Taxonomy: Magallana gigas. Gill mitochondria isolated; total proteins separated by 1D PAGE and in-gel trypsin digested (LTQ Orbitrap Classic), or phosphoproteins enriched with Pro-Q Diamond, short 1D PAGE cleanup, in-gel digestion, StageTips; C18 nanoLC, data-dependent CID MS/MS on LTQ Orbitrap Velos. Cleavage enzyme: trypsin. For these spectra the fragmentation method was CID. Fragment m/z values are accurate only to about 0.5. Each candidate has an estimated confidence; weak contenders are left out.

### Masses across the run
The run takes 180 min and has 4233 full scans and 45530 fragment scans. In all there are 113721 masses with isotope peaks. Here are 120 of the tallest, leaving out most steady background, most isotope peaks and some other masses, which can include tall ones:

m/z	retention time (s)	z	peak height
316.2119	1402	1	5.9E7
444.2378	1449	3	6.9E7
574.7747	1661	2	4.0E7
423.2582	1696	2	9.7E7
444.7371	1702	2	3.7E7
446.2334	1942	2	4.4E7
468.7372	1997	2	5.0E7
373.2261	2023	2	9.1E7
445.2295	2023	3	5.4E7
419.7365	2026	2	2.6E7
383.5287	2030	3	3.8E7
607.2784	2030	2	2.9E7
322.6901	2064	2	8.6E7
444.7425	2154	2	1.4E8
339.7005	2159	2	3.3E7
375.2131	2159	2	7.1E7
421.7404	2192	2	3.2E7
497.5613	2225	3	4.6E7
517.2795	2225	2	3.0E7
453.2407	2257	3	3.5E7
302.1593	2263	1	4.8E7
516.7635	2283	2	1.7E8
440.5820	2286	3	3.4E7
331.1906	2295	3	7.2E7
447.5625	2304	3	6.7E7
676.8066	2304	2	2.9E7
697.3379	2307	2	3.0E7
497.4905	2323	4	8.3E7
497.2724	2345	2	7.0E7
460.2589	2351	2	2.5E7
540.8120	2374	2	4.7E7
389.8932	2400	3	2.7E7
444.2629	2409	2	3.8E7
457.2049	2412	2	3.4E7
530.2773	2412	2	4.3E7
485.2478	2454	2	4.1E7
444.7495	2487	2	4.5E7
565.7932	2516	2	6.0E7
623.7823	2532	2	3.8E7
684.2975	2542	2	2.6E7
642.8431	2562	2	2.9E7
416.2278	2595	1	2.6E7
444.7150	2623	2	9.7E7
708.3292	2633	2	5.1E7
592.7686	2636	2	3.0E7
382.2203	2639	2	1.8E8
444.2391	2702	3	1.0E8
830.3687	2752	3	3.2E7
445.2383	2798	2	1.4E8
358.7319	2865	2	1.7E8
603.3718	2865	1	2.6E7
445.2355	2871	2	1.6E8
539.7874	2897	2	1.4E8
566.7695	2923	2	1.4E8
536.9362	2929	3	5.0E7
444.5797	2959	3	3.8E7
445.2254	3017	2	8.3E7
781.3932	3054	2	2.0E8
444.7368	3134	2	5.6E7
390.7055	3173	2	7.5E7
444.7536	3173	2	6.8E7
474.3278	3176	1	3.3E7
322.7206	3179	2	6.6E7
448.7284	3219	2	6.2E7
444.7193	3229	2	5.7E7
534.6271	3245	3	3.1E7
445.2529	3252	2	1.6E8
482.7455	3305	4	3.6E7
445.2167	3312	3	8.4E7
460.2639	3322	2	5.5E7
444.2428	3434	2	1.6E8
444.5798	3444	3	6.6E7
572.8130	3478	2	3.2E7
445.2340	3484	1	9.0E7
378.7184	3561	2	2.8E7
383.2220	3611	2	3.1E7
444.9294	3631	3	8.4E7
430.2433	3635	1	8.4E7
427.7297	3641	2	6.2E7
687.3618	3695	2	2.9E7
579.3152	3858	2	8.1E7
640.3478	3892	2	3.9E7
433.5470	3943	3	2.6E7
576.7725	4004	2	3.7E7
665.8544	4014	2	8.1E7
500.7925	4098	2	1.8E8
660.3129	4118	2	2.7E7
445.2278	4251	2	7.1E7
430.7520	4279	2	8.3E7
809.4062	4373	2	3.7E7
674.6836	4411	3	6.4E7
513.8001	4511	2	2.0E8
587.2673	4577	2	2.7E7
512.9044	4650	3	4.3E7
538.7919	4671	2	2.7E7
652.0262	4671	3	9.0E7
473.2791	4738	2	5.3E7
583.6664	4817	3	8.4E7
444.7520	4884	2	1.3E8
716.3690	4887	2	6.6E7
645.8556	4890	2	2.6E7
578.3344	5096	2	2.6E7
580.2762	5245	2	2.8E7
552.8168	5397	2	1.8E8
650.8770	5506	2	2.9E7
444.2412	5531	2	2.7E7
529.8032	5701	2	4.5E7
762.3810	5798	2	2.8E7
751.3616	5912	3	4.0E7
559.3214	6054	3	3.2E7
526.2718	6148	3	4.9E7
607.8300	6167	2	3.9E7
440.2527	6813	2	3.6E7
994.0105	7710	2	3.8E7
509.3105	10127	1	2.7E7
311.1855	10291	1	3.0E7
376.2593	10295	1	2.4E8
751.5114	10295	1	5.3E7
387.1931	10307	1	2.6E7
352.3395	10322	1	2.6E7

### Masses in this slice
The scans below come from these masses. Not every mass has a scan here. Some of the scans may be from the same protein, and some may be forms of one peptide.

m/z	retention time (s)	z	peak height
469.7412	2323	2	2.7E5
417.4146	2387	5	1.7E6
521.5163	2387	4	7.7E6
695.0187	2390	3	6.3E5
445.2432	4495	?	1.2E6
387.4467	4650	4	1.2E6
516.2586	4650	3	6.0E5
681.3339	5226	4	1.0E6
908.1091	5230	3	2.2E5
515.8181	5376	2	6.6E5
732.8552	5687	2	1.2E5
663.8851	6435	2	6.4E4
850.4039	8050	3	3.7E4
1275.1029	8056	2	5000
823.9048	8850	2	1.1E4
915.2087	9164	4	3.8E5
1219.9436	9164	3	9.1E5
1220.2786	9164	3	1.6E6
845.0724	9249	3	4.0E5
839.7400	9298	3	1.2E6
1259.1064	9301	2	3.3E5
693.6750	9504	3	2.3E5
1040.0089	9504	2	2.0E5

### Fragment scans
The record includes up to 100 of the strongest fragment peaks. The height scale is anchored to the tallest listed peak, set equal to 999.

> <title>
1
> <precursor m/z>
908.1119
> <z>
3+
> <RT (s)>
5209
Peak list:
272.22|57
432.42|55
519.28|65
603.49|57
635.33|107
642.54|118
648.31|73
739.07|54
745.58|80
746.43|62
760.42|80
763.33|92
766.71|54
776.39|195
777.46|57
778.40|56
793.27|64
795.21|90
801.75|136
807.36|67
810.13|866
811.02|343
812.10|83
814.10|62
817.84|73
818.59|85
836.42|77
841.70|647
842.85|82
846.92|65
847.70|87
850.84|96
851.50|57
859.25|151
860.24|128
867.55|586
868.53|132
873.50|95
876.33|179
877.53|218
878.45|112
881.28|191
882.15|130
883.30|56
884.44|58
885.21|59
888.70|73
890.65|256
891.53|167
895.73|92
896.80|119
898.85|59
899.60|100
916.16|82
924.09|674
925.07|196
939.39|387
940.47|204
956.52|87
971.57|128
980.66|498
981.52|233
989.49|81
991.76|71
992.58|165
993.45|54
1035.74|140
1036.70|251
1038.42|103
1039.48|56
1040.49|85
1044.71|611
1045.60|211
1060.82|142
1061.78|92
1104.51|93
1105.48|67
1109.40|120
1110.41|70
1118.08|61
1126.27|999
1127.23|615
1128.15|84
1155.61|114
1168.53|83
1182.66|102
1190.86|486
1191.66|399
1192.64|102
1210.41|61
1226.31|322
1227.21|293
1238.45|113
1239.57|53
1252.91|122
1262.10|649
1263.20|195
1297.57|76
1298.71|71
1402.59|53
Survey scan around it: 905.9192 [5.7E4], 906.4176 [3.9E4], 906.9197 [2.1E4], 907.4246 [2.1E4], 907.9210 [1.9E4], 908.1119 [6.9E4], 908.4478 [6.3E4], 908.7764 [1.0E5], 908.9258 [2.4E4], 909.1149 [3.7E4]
Possible peptides:
1. AEAAEYQIIDGYDENNMPIKRPGK (prob. 99%)
Peak identities:
y(9) 1040.49
y(11)^2 642.54
y(14)^2 810.13
y(15)^2 867.55
y(16)^2 924.09
y(17)^2 980.66
y(18)^2 1044.71
y(19)^2 1126.27
y(20)^2 1190.86
y(21)^2 1226.31
y(21)^3 817.84
y(22)^2 1262.10
b(3) 272.22
b(6) 635.33
b(7) 763.33
b(8) 876.33
b(9) 989.49
b(10) 1104.51
b(16)^2 898.85
y(22)^3 or b(15)^2 841.70
b(9)-H2O or y(17)-H2O^2 971.57
b(10) 13C 1105.48

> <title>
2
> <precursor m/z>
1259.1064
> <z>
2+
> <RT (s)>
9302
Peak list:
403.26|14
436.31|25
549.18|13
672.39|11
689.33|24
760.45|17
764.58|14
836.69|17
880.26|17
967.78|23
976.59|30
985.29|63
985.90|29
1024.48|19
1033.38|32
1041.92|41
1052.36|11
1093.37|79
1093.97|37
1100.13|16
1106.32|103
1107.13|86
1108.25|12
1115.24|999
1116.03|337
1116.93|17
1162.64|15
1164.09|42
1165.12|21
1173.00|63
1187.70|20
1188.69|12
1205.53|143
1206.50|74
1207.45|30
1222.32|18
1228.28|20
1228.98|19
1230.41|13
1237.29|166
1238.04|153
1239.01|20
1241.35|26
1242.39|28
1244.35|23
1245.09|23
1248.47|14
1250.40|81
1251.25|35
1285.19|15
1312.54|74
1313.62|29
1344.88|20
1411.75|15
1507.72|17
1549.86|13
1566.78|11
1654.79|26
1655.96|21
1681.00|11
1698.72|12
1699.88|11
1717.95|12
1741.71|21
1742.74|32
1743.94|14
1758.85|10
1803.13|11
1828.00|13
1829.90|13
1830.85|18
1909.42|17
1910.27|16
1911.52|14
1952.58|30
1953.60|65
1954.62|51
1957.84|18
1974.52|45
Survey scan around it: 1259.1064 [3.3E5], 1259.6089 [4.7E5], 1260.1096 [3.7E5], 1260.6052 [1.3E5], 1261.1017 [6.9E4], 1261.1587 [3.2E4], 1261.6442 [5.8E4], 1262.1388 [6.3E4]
Possible peptides:
1. [+42.0106]-MDFLPISFYRPGYQAQGTPMR (prob. 99%)
Peak identities:
y(6) 689.33
y(11) 1205.53
y(17)^2 985.29
y(19)^2 1115.24
b(3) 436.31
b(10) 1312.54
y(9)-H2O 1033.38
y(14)-NH3 1654.79
y(15)-NH3 1741.71
y(19)-H2O^2 or b(19)^2 1106.32
prec-H2O^2 1250.40
y(11) 13C 1206.50
b(10) 13C 1313.62
y(14)-NH3 13C 1655.96

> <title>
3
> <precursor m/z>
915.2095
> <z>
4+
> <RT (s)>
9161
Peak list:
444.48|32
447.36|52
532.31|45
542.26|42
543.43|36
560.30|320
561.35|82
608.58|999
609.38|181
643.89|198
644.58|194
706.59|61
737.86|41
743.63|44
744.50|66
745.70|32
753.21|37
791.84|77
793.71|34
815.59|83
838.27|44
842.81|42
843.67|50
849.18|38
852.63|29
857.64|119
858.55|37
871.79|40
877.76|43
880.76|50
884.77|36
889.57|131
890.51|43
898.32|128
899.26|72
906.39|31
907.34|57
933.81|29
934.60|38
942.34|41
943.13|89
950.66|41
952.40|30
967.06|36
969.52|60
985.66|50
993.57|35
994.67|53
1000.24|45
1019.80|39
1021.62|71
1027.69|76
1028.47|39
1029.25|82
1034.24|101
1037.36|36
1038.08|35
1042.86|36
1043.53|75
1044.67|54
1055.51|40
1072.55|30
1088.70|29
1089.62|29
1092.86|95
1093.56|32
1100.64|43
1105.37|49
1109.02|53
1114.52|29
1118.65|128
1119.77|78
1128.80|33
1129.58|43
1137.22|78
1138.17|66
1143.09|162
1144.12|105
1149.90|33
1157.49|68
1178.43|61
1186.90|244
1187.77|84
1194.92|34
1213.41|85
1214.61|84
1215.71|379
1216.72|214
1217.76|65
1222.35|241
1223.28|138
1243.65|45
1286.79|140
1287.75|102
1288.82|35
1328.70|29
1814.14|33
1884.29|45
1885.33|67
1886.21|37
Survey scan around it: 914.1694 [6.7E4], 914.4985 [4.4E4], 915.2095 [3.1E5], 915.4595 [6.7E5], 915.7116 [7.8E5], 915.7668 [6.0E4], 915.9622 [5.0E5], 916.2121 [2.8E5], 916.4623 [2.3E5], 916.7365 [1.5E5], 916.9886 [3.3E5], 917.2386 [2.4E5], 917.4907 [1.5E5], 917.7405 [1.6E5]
Possible peptides:
1. LFDAIPSPYDNQIQAENANNGVAPPDLSYVVLGR (prob. 98%)
Peak identities:
y(4) 444.48
y(6) 706.59
y(9) 1021.62
y(10) 1118.65
y(11) 1215.71
y(11)^2 608.58
y(12) 1286.79
y(12)^2 643.89
y(21)^2 1092.86
b(4) 447.36
b(5) 560.30
b(7) 744.50
b(18)^2 994.67
b(21)^2 1137.22
b(22)^2 1186.90
b(23)^2 1222.35
y(8)-NH3 889.57
y(10)-H2O 1100.64
y(23)^2 or b(23)-H2O^2 1213.41
b(5) 13C 561.35
y(8)-NH3 13C 890.51
y(10) 13C 1119.77
y(11) 13C 1216.72
y(12) 13C 1287.75

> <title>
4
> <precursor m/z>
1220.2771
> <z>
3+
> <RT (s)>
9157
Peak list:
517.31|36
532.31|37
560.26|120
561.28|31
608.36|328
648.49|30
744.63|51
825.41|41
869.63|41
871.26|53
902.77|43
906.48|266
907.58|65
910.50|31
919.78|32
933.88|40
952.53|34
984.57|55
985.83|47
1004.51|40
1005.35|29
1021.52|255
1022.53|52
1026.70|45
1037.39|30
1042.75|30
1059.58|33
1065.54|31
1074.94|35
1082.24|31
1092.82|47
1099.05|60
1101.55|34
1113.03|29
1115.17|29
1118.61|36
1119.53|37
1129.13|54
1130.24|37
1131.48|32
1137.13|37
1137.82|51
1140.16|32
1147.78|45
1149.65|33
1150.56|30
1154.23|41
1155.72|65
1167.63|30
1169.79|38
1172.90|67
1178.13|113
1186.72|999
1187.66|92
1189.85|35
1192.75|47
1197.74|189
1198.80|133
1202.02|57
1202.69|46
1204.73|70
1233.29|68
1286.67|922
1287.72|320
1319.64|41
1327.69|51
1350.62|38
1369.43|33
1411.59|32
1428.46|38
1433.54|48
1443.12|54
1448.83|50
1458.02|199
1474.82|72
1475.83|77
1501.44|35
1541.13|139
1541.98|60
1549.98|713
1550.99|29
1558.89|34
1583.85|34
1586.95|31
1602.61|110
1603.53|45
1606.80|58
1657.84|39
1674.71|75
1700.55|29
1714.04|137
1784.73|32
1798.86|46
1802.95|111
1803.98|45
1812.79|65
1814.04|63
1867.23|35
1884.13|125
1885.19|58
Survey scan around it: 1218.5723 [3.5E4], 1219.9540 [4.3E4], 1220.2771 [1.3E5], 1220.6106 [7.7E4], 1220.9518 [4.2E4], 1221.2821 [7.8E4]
Possible peptides:
1. LFDAIPSPYDNQIQAENANN[+0.9840]GVAPPDLSYVVLGR (prob. 35%)
2. LFDAIPSPYDNQIQAENANNGVAPPDLSYVVLGR picked at isotope +1 (prob. 20%)
3. LFDAIPSPYDNQIQAEN[+0.9840]ANNGVAPPDLSYVVLGR (prob. 15%)
4. LFDAIPSPYDNQIQAENAN[+0.9840]NGVAPPDLSYVVLGR (prob. 10%)
Peak identities for the first candidate:
y(8) 906.48
y(9) 1021.52
y(10) 1118.61
y(11)^2 608.36
y(12) 1286.67
y(22)^2 1149.65
y(27)^2 1458.02
y(30)^2 1606.80
b(5) 560.26
b(10) 1119.53
b(13) 1474.82
b(14) 1602.61
b(16) 1802.95
b(22)^2 1186.72
b(32)^2 1714.04
y(11)-H2O 1197.74
y(29)-H2O^2 1541.13
b(22)-H2O^2 1178.13
b(29)-H2O^2 or y(29)^2 1549.98
b(5) 13C 561.28
y(8) 13C 907.58
y(9) 13C 1022.53
y(11)-H2O 13C 1198.80
y(12) 13C 1287.72
b(13) 13C 1475.83
b(14) 13C 1603.53
b(16) 13C 1803.98

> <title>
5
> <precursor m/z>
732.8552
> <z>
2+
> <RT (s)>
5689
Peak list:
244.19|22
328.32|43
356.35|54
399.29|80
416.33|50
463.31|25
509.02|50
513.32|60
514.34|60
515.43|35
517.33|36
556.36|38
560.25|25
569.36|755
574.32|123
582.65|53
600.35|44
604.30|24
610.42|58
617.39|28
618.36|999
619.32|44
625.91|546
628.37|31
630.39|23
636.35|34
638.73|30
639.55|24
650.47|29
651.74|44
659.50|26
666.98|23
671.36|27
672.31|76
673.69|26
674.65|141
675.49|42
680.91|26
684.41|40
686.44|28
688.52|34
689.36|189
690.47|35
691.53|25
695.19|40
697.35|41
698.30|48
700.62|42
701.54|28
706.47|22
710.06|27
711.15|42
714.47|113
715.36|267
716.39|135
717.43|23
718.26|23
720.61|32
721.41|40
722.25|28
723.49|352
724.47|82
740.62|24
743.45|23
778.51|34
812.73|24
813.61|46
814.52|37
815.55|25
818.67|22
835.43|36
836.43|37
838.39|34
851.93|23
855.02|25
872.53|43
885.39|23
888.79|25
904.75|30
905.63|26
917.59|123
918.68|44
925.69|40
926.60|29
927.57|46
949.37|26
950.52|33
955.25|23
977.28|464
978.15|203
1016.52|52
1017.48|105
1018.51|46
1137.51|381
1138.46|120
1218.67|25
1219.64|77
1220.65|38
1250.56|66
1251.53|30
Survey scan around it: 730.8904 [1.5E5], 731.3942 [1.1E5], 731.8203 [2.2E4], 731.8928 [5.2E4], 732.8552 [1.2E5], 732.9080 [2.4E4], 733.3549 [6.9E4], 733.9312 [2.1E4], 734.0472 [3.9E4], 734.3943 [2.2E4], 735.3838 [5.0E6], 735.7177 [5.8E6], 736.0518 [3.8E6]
Possible peptides: no confident match

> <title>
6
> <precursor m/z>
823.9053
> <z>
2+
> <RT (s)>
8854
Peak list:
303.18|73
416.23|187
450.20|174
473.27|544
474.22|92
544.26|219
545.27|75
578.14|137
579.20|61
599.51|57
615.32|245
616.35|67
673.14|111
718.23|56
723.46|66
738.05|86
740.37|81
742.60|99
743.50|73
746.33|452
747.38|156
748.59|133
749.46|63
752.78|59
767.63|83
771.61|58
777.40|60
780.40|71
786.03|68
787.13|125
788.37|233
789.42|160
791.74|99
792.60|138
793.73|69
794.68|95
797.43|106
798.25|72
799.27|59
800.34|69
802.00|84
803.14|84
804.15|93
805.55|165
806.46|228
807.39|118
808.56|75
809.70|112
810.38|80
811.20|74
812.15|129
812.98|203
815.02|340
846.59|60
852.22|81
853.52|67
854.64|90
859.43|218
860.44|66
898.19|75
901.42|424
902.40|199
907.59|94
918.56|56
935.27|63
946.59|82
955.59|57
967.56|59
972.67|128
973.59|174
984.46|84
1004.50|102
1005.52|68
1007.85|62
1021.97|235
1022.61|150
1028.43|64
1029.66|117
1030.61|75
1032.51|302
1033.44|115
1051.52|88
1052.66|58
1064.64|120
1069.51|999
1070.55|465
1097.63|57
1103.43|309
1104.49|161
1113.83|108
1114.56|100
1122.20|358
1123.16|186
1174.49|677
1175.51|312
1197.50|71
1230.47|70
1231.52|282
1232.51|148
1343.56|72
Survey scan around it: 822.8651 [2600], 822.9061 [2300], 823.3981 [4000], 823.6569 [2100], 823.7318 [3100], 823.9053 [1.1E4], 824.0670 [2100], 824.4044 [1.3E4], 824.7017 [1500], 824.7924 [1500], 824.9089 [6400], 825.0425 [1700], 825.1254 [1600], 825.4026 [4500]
Possible peptides:
1. [+42.0106]-MEFQPIIMAAGPGSR (prob. 99%)
Peak identities:
y(4) 416.23
y(5) 473.27
y(6) 544.26
y(7) 615.32
y(8) 746.33
y(9) 859.43
y(11) 1069.51
y(13)^2 673.14
b(2) 303.18
b(3) 450.20
b(4) 578.14
b(6) 788.37
b(7) 901.42
b(8) 1032.51
b(9) 1103.43
b(10) 1174.49
b(11) 1231.52
y(10)-NH3 955.59
y(11)-H2O 1051.52
a(8) 1004.50
prec-H2O^2 815.02
y(5) 13C 474.22
y(6) 13C 545.27
b(4) 13C 579.20
y(7) 13C 616.35
y(8) 13C 747.38
y(9) 13C 860.44
b(7) 13C 902.40
b(8) 13C 1033.44
y(11)-H2O 13C 1052.66
y(11) 13C 1070.55
b(9) 13C 1104.49
b(10) 13C 1175.51
b(11) 13C 1232.51

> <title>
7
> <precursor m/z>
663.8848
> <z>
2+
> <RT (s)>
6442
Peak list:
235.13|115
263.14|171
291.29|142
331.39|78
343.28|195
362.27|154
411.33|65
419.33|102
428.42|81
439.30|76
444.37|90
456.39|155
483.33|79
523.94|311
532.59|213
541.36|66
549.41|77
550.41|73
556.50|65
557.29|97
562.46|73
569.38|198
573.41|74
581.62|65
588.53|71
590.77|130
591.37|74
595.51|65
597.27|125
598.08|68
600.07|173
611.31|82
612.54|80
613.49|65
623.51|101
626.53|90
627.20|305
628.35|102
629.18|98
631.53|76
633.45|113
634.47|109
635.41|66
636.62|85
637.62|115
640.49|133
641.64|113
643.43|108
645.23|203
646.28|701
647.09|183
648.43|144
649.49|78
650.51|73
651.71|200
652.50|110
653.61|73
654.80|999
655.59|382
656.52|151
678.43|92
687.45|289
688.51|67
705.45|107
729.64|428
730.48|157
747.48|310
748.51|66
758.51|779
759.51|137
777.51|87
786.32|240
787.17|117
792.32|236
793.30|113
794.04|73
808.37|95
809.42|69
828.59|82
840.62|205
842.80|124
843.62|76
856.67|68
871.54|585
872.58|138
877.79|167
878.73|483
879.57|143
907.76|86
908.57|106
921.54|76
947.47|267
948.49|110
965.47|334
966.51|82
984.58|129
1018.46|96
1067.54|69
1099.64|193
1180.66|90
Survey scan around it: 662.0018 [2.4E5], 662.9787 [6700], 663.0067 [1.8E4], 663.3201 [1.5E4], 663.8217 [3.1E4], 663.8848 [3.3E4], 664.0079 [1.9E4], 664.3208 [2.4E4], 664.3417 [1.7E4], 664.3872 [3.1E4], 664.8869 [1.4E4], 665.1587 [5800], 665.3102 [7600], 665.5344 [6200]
Possible peptides:
1. LNDLLANELALK (prob. 99%)
Peak identities:
y(3) 331.39
y(4) 444.37
y(5) 573.41
y(6) 687.45
y(7) 758.51
y(8) 871.54
y(9) 984.58
y(10) 1099.64
b(3) 343.28
b(4) 456.39
b(5) 569.38
b(6) 640.49
b(10) 1067.54
b(11) 1180.66
b(4)-NH3 439.30
a(5) 541.36
prec-H2O^2 654.80
y(6) 13C 688.51
y(7) 13C 759.51
y(8) 13C 872.58

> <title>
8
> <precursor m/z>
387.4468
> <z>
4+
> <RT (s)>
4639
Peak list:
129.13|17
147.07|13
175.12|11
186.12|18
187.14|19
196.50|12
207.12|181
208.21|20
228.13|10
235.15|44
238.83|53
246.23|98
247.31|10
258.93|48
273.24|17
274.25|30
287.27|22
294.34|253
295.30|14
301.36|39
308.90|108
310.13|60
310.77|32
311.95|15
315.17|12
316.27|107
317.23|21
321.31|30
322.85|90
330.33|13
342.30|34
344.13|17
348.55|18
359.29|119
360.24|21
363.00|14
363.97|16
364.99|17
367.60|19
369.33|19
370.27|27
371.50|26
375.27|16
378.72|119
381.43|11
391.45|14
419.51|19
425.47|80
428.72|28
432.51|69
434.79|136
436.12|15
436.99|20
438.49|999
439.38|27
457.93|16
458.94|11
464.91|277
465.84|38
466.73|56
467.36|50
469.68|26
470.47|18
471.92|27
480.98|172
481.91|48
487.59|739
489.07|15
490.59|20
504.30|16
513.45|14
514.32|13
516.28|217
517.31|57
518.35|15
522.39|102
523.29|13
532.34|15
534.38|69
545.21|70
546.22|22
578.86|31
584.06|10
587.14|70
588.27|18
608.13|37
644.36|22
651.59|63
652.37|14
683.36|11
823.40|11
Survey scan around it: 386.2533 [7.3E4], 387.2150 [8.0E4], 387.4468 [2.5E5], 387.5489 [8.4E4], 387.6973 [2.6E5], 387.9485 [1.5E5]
Possible peptides:
1. SFRLDGFHPDEVK (prob. 99%)
Peak identities:
y(2) 246.23
y(5)^2 294.34
y(8)^2 464.91
y(9)^2 522.39
y(10)^2 578.86
y(11)^3 438.49
y(12)^3 487.59
b(2) 235.15
b(8)^2 480.98
b(11)^3 434.79
a(2) 207.12

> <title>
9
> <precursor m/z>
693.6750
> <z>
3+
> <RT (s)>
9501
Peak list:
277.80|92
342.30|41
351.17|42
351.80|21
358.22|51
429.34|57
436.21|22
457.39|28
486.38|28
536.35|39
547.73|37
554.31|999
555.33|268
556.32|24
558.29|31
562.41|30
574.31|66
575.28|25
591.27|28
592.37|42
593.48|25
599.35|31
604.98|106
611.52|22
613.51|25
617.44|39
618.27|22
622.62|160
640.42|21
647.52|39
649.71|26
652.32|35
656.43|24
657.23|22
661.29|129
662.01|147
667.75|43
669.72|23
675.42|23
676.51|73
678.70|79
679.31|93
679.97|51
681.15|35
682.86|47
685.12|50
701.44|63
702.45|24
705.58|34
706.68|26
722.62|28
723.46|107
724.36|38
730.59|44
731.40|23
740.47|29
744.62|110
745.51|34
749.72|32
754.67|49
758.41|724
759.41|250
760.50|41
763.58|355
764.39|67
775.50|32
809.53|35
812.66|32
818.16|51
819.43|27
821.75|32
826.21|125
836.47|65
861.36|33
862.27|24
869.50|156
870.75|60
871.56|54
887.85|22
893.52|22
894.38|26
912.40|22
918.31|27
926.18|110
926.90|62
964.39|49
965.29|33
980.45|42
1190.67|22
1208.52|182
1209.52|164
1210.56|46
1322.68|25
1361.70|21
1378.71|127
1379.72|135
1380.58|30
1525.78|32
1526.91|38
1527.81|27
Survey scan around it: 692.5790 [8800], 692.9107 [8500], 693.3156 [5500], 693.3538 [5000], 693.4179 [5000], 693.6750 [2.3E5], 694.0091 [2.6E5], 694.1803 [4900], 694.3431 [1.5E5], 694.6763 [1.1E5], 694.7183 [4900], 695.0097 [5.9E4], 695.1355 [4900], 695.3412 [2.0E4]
Possible peptides:
1. DLLSYMLQDELGFPVTTH (prob. 99%)
Peak identities:
y(3) 358.22
y(4) 457.39
y(5) 554.31
y(5)^2 277.80
y(6) 701.44
y(7) 758.41
y(10)^2 558.29
y(11)^2 622.62
y(12)^2 679.31
y(13)^2 744.62
y(14)^2 826.21
y(15)^2 869.50
y(16)^2 926.18
b(3) 342.30
b(4) 429.34
b(5) 592.37
b(6) 723.46
b(7) 836.47
b(10) 1208.52
b(10)^2 604.98
b(11)^2 661.29
b(12) 1378.71
b(13) 1525.78
b(13)^2 763.58
y(5)-H2O 536.35
b(5)-H2O 574.31
y(5) 13C 555.33
b(5)-H2O 13C 575.28
y(6) 13C 702.45
b(6) 13C 724.36
y(7) 13C 759.41
b(10) 13C 1209.52
b(12) 13C 1379.72

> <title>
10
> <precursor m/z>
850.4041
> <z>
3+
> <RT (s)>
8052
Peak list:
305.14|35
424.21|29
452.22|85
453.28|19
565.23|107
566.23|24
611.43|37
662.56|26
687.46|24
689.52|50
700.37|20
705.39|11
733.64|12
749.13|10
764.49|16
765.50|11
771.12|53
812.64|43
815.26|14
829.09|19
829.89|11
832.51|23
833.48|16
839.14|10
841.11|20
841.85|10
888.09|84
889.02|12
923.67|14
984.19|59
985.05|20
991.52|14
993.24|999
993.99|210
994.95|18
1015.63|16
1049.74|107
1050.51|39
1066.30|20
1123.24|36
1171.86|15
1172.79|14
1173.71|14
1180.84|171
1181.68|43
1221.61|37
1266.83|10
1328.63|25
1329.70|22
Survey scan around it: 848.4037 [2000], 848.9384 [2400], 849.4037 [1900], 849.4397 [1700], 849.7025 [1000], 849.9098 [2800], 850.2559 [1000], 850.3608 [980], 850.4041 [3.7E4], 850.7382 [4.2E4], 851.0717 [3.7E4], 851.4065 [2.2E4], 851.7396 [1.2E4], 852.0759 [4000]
Possible peptides:
1. [+42.0106]-M[+15.9949]DFLPISFYRPGYQAQGTPM[+15.9949]R (prob. 99%)
Peak identities:
y(11) 1221.61
y(11)^2 611.43
y(12)^2 689.52
y(13)^2 771.12
y(15)^2 888.09
y(17)^2 993.24
y(18)^2 1049.74
y(18)^3 700.37
y(19)^2 1123.24
y(20)^2 1180.84
b(2) 305.14
b(3) 452.22
b(4) 565.23
b(10) 1328.63
y(6)-H2O 687.46
y(17)-H2O^2 984.19
a(3) 424.21
b(3) 13C 453.28
b(4) 13C 566.23
b(10) 13C 1329.70

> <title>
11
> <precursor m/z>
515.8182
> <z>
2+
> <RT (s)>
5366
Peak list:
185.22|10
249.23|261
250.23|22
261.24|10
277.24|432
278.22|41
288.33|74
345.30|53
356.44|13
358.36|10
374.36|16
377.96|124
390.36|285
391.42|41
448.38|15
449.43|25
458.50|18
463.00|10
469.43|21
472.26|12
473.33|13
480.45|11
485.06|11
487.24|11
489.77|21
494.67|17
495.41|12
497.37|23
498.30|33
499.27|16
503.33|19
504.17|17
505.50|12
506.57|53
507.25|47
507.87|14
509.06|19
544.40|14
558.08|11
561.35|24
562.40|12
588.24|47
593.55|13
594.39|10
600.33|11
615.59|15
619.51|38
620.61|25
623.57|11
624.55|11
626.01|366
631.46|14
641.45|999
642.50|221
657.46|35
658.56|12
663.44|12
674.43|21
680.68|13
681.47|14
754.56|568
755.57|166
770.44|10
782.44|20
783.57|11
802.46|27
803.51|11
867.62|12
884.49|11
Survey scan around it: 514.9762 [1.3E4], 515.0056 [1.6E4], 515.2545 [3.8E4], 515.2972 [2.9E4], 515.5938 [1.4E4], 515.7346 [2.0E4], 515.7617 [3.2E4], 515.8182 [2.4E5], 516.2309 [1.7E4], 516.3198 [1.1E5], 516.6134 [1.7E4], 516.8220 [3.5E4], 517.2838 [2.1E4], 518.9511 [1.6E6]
Possible peptides:
1. YLLPAVLNK (prob. 99%)
Peak identities:
y(6) 641.45
y(7) 754.56
y(7)^2 377.96
b(2) 277.24
b(3) 390.36
b(6) 657.46
b(4)-H2O 469.43
a(2) 249.23
b(3) 13C 391.42
y(6) 13C 642.50
b(6) 13C 658.56
y(7) 13C 755.57

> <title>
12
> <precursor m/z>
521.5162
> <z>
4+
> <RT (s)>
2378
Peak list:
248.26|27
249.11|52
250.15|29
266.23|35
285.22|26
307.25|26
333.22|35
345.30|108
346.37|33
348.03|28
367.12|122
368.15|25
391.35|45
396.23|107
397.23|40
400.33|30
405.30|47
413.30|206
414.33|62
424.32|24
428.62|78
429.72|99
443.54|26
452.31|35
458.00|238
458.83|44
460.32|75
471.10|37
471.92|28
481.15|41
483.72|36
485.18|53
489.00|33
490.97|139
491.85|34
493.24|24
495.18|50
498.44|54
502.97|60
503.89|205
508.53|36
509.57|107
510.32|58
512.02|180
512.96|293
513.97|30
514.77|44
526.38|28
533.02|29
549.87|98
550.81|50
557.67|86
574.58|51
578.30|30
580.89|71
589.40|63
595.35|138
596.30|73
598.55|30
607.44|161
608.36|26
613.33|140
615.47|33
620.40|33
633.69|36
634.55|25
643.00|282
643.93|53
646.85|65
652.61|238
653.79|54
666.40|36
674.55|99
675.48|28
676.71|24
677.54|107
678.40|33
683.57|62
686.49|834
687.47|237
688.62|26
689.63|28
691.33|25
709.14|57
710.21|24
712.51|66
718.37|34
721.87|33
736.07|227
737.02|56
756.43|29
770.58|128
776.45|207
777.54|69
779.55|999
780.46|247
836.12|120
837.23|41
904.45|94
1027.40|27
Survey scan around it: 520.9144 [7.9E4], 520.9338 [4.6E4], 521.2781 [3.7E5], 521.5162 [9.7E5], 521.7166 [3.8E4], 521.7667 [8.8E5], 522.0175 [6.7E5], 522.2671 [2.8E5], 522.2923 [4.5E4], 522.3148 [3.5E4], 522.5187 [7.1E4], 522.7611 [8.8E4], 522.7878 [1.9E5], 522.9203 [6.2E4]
Possible peptides:
1. KGNIISVSADHDKEEDGIR (prob. 99%)
Peak identities:
y(3) 345.30
y(4) 460.32
y(5) 589.40
y(6) 718.37
y(9)^2 549.87
y(9)^3 367.12
y(10)^2 607.44
y(11)^2 643.00
y(12)^2 686.49
y(12)^3 458.00
y(13)^2 736.07
y(13)^3 490.97
y(14)^2 779.55
y(15)^2 836.12
y(15)^3 557.67
y(18)^3 652.61
b(4) 413.30
b(5) 526.38
b(6) 613.33
b(7) 712.51
y(12)-H2O^2 677.54
y(14)-H2O^2 770.58
b(4)-NH3 396.23
b(13)-H2O^2 674.55
b(6)-H2O or y(16)^3 595.35
b(4)-NH3 13C 397.23
b(4) 13C 414.33

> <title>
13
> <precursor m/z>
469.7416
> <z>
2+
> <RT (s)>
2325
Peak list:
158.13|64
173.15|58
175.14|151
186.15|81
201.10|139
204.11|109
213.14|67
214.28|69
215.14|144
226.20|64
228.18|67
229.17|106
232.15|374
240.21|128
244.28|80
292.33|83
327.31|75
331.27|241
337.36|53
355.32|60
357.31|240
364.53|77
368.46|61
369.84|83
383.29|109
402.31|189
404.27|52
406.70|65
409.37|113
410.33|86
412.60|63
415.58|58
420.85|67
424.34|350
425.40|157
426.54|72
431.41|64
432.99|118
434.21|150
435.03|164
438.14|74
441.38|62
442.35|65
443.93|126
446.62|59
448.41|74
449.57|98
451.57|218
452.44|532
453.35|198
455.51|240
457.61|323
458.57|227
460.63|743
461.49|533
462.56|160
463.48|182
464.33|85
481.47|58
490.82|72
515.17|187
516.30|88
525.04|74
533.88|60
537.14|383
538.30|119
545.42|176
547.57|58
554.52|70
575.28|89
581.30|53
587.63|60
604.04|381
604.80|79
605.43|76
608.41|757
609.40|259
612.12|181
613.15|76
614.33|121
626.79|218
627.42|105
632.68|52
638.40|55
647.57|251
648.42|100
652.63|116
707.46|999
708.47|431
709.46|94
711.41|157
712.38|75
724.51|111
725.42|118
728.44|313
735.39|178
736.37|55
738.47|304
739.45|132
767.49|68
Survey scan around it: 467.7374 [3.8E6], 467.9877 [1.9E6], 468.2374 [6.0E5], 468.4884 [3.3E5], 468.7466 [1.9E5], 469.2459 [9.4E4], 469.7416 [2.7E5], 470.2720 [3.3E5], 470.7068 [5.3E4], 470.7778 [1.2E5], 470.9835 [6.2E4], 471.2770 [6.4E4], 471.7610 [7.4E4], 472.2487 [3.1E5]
Possible peptides:
1. AC[+57.0215]VAIGYGK (prob. 99%)
Peak identities:
y(4) 424.34
y(5) 537.14
y(6) 608.41
y(7) 707.46
b(2) 232.15
b(3) 331.27
b(4) 402.31
b(7) 735.39
y(2)-H2O 186.15
y(2) or a(2) 204.11
prec-H2O^2 460.63
y(5) 13C 538.30
y(6) 13C 609.40
y(7) 13C 708.47
b(7) 13C 736.37

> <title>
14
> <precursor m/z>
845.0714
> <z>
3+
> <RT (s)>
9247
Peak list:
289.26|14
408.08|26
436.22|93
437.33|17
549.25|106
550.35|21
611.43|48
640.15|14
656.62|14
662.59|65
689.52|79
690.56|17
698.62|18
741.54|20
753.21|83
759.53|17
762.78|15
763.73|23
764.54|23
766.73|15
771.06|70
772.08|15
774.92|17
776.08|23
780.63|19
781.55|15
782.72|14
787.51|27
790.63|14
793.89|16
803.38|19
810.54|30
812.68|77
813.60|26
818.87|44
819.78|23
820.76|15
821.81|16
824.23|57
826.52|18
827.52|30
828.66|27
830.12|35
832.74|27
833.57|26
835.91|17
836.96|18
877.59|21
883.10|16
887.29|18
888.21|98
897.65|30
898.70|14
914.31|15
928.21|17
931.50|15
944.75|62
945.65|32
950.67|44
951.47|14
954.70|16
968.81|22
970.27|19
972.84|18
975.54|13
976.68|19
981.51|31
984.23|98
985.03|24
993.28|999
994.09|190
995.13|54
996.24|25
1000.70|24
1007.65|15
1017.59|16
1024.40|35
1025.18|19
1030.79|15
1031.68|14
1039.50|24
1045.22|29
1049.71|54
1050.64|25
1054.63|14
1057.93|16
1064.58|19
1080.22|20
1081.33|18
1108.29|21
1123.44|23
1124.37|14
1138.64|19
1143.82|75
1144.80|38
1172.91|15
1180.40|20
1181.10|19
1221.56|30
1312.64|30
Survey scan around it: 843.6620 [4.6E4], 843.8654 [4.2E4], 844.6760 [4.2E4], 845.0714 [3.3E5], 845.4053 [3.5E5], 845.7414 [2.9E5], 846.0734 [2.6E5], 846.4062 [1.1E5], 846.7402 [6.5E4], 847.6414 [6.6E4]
Against scan 10, the neutral mass is about 16.00 Da lighter. Recurring here: scan 10's y(11), y(11)^2, y(12)^2, y(13)^2, y(15)^2 and y(17)^2. Moved by the same mass: scan 10's b(3) to 436.22, b(4) to 549.25, b(10) to 1312.64.
Possible peptides:
1. [+42.0106]-MDFLPISFYRPGYQAQGTPM[+15.9949]R (prob. 99%)
Peak identities:
y(11) 1221.56
y(11)^2 611.43
y(12)^2 689.52
y(13)^2 771.06
y(15)^2 888.21
y(16)^2 944.75
y(17)^2 993.28
b(3) 436.22
b(4) 549.25
b(10) 1312.64
y(17)-H2O^2 984.23
a(3) 408.08
b(3) 13C 437.33
b(4) 13C 550.35

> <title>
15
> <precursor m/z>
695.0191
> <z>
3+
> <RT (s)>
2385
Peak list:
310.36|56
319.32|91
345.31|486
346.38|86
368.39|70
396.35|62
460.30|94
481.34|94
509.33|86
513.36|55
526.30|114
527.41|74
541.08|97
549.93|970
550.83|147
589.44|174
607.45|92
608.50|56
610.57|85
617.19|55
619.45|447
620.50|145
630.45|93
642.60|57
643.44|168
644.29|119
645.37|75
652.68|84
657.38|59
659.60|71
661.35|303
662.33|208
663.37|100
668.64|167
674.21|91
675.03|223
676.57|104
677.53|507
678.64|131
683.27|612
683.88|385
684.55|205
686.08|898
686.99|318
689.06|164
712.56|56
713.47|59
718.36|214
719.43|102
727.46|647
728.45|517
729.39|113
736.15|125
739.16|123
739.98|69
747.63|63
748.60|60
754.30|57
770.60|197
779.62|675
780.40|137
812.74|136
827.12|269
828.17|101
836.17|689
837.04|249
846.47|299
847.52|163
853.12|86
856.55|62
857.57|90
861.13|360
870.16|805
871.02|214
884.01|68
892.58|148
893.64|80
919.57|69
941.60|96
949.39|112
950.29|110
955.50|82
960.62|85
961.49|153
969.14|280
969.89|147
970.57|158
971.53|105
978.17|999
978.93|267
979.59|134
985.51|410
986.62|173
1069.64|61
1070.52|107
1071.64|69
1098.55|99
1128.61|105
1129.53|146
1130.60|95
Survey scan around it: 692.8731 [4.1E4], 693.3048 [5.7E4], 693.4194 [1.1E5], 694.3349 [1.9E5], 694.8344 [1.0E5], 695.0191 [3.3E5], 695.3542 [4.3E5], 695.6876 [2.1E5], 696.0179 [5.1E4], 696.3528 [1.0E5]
The same neutral mass as scan 12, in a different charge state and at about the same time. Shared peaks include that scan's y(4), y(6), y(9)^2, y(10)^2, y(12)^2, y(13)^2, y(14)^2 and y(15)^2.
Possible peptides:
1. KGNIISVSADHDKEEDGIR (prob. 99%)
Peak identities:
y(3) 345.31
y(4) 460.30
y(6) 718.36
y(7) 846.47
y(8) 961.49
y(9) 1098.55
y(9)^2 549.93
y(10)^2 607.45
y(12)^2 686.08
y(13)^2 736.15
y(14)^2 779.62
y(15)^2 836.17
y(16)^2 892.58
y(17)^2 949.39
y(18)^2 978.17
b(5) 526.30
b(7) 712.56
b(10) 985.51
b(12)^2 619.45
b(13)^2 683.27
b(16)^2 870.16
b(5)-NH3 509.33
b(16)-H2O^2 861.13
prec-H2O^3 689.06
y(6) 13C 719.43
y(7) 13C 847.52
b(10) 13C 986.62

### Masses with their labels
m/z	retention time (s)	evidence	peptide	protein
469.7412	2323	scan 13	AC[+57.0215]VAIGYGK	NAD(P)-binding domain-containing protein (A0A8W8IX74)
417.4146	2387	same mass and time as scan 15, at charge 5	KGNIISVSADHDKEEDGIR	a variant or close relative of Heat shock protein beta-1 (K1R1K6)
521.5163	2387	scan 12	KGNIISVSADHDKEEDGIR	a variant or close relative of Heat shock protein beta-1 (K1R1K6)
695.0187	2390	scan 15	KGNIISVSADHDKEEDGIR	a variant or close relative of Heat shock protein beta-1 (K1R1K6)
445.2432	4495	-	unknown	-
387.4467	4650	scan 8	SFRLDGFHPDEVK	Heat shock protein beta-1 (K1R1K6)
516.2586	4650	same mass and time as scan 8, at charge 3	SFRLDGFHPDEVK	Heat shock protein beta-1 (K1R1K6)
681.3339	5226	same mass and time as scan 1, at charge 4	AEAAEYQIIDGYDENNMPIKRPGK	Cytochrome c1, heme protein, mitochondrial (K1QDZ5)
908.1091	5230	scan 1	AEAAEYQIIDGYDENNMPIKRPGK	Cytochrome c1, heme protein, mitochondrial (K1QDZ5)
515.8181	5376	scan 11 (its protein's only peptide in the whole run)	YLLPAVLNK	protein-serine/threonine phosphatase (K1Q1E7) (rests on one peptide)
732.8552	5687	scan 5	unknown	-
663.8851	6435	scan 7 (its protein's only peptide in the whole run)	LNDLLANELALK	Autophagy-related protein 16 domain-containing protein (A0A8W8IKC3) (rests on one peptide)
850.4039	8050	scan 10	[+42.0106]-M[+15.9949]DFLPISFYRPGYQAQGTPM[+15.9949]R	Heat shock protein beta-1 (K1R1K6)
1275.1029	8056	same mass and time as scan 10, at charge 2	[+42.0106]-M[+15.9949]DFLPISFYRPGYQAQGTPM[+15.9949]R	Heat shock protein beta-1 (K1R1K6)
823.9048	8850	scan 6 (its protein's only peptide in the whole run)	[+42.0106]-MEFQPIIMAAGPGSR	Translation initiation factor eIF2B subunit gamma (A0A8W8IC93) (rests on one peptide)
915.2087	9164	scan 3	LFDAIPSPYDNQIQAENANNGVAPPDLSYVVLGR	Cytochrome c1, heme protein, mitochondrial (K1QDZ5)
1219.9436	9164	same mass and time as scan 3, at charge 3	LFDAIPSPYDNQIQAENANNGVAPPDLSYVVLGR	Cytochrome c1, heme protein, mitochondrial (K1QDZ5)
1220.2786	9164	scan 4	LFDAIPSPYDNQIQAENANN[+0.9840]GVAPPDLSYVVLGR (only a guess)	Cytochrome c1, heme protein, mitochondrial (K1QDZ5), if the peptide is right
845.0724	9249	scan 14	[+42.0106]-MDFLPISFYRPGYQAQGTPM[+15.9949]R	Heat shock protein beta-1 (K1R1K6)
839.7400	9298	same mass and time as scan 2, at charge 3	[+42.0106]-MDFLPISFYRPGYQAQGTPMR	Heat shock protein beta-1 (K1R1K6)
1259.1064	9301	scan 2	[+42.0106]-MDFLPISFYRPGYQAQGTPMR	Heat shock protein beta-1 (K1R1K6)
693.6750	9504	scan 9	DLLSYMLQDELGFPVTTH	Heat shock protein beta-1 (K1R1K6)
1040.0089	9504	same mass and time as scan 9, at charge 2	DLLSYMLQDELGFPVTTH	Heat shock protein beta-1 (K1R1K6)

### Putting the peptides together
- Scans 1 and 3: 2 peptides of Cytochrome c1, heme protein, mitochondrial (CGI_10007734, K1QDZ5, Magallana gigas). These scans cover residues 148-205 of its 346 residues. Scan 4 may belong here too.
- Scans 2, 8, 9, 10, 12, 14 and 15: 4 peptides of Heat shock protein beta-1 (CGI_10017582, K1R1K6, Magallana gigas) or of its close relatives.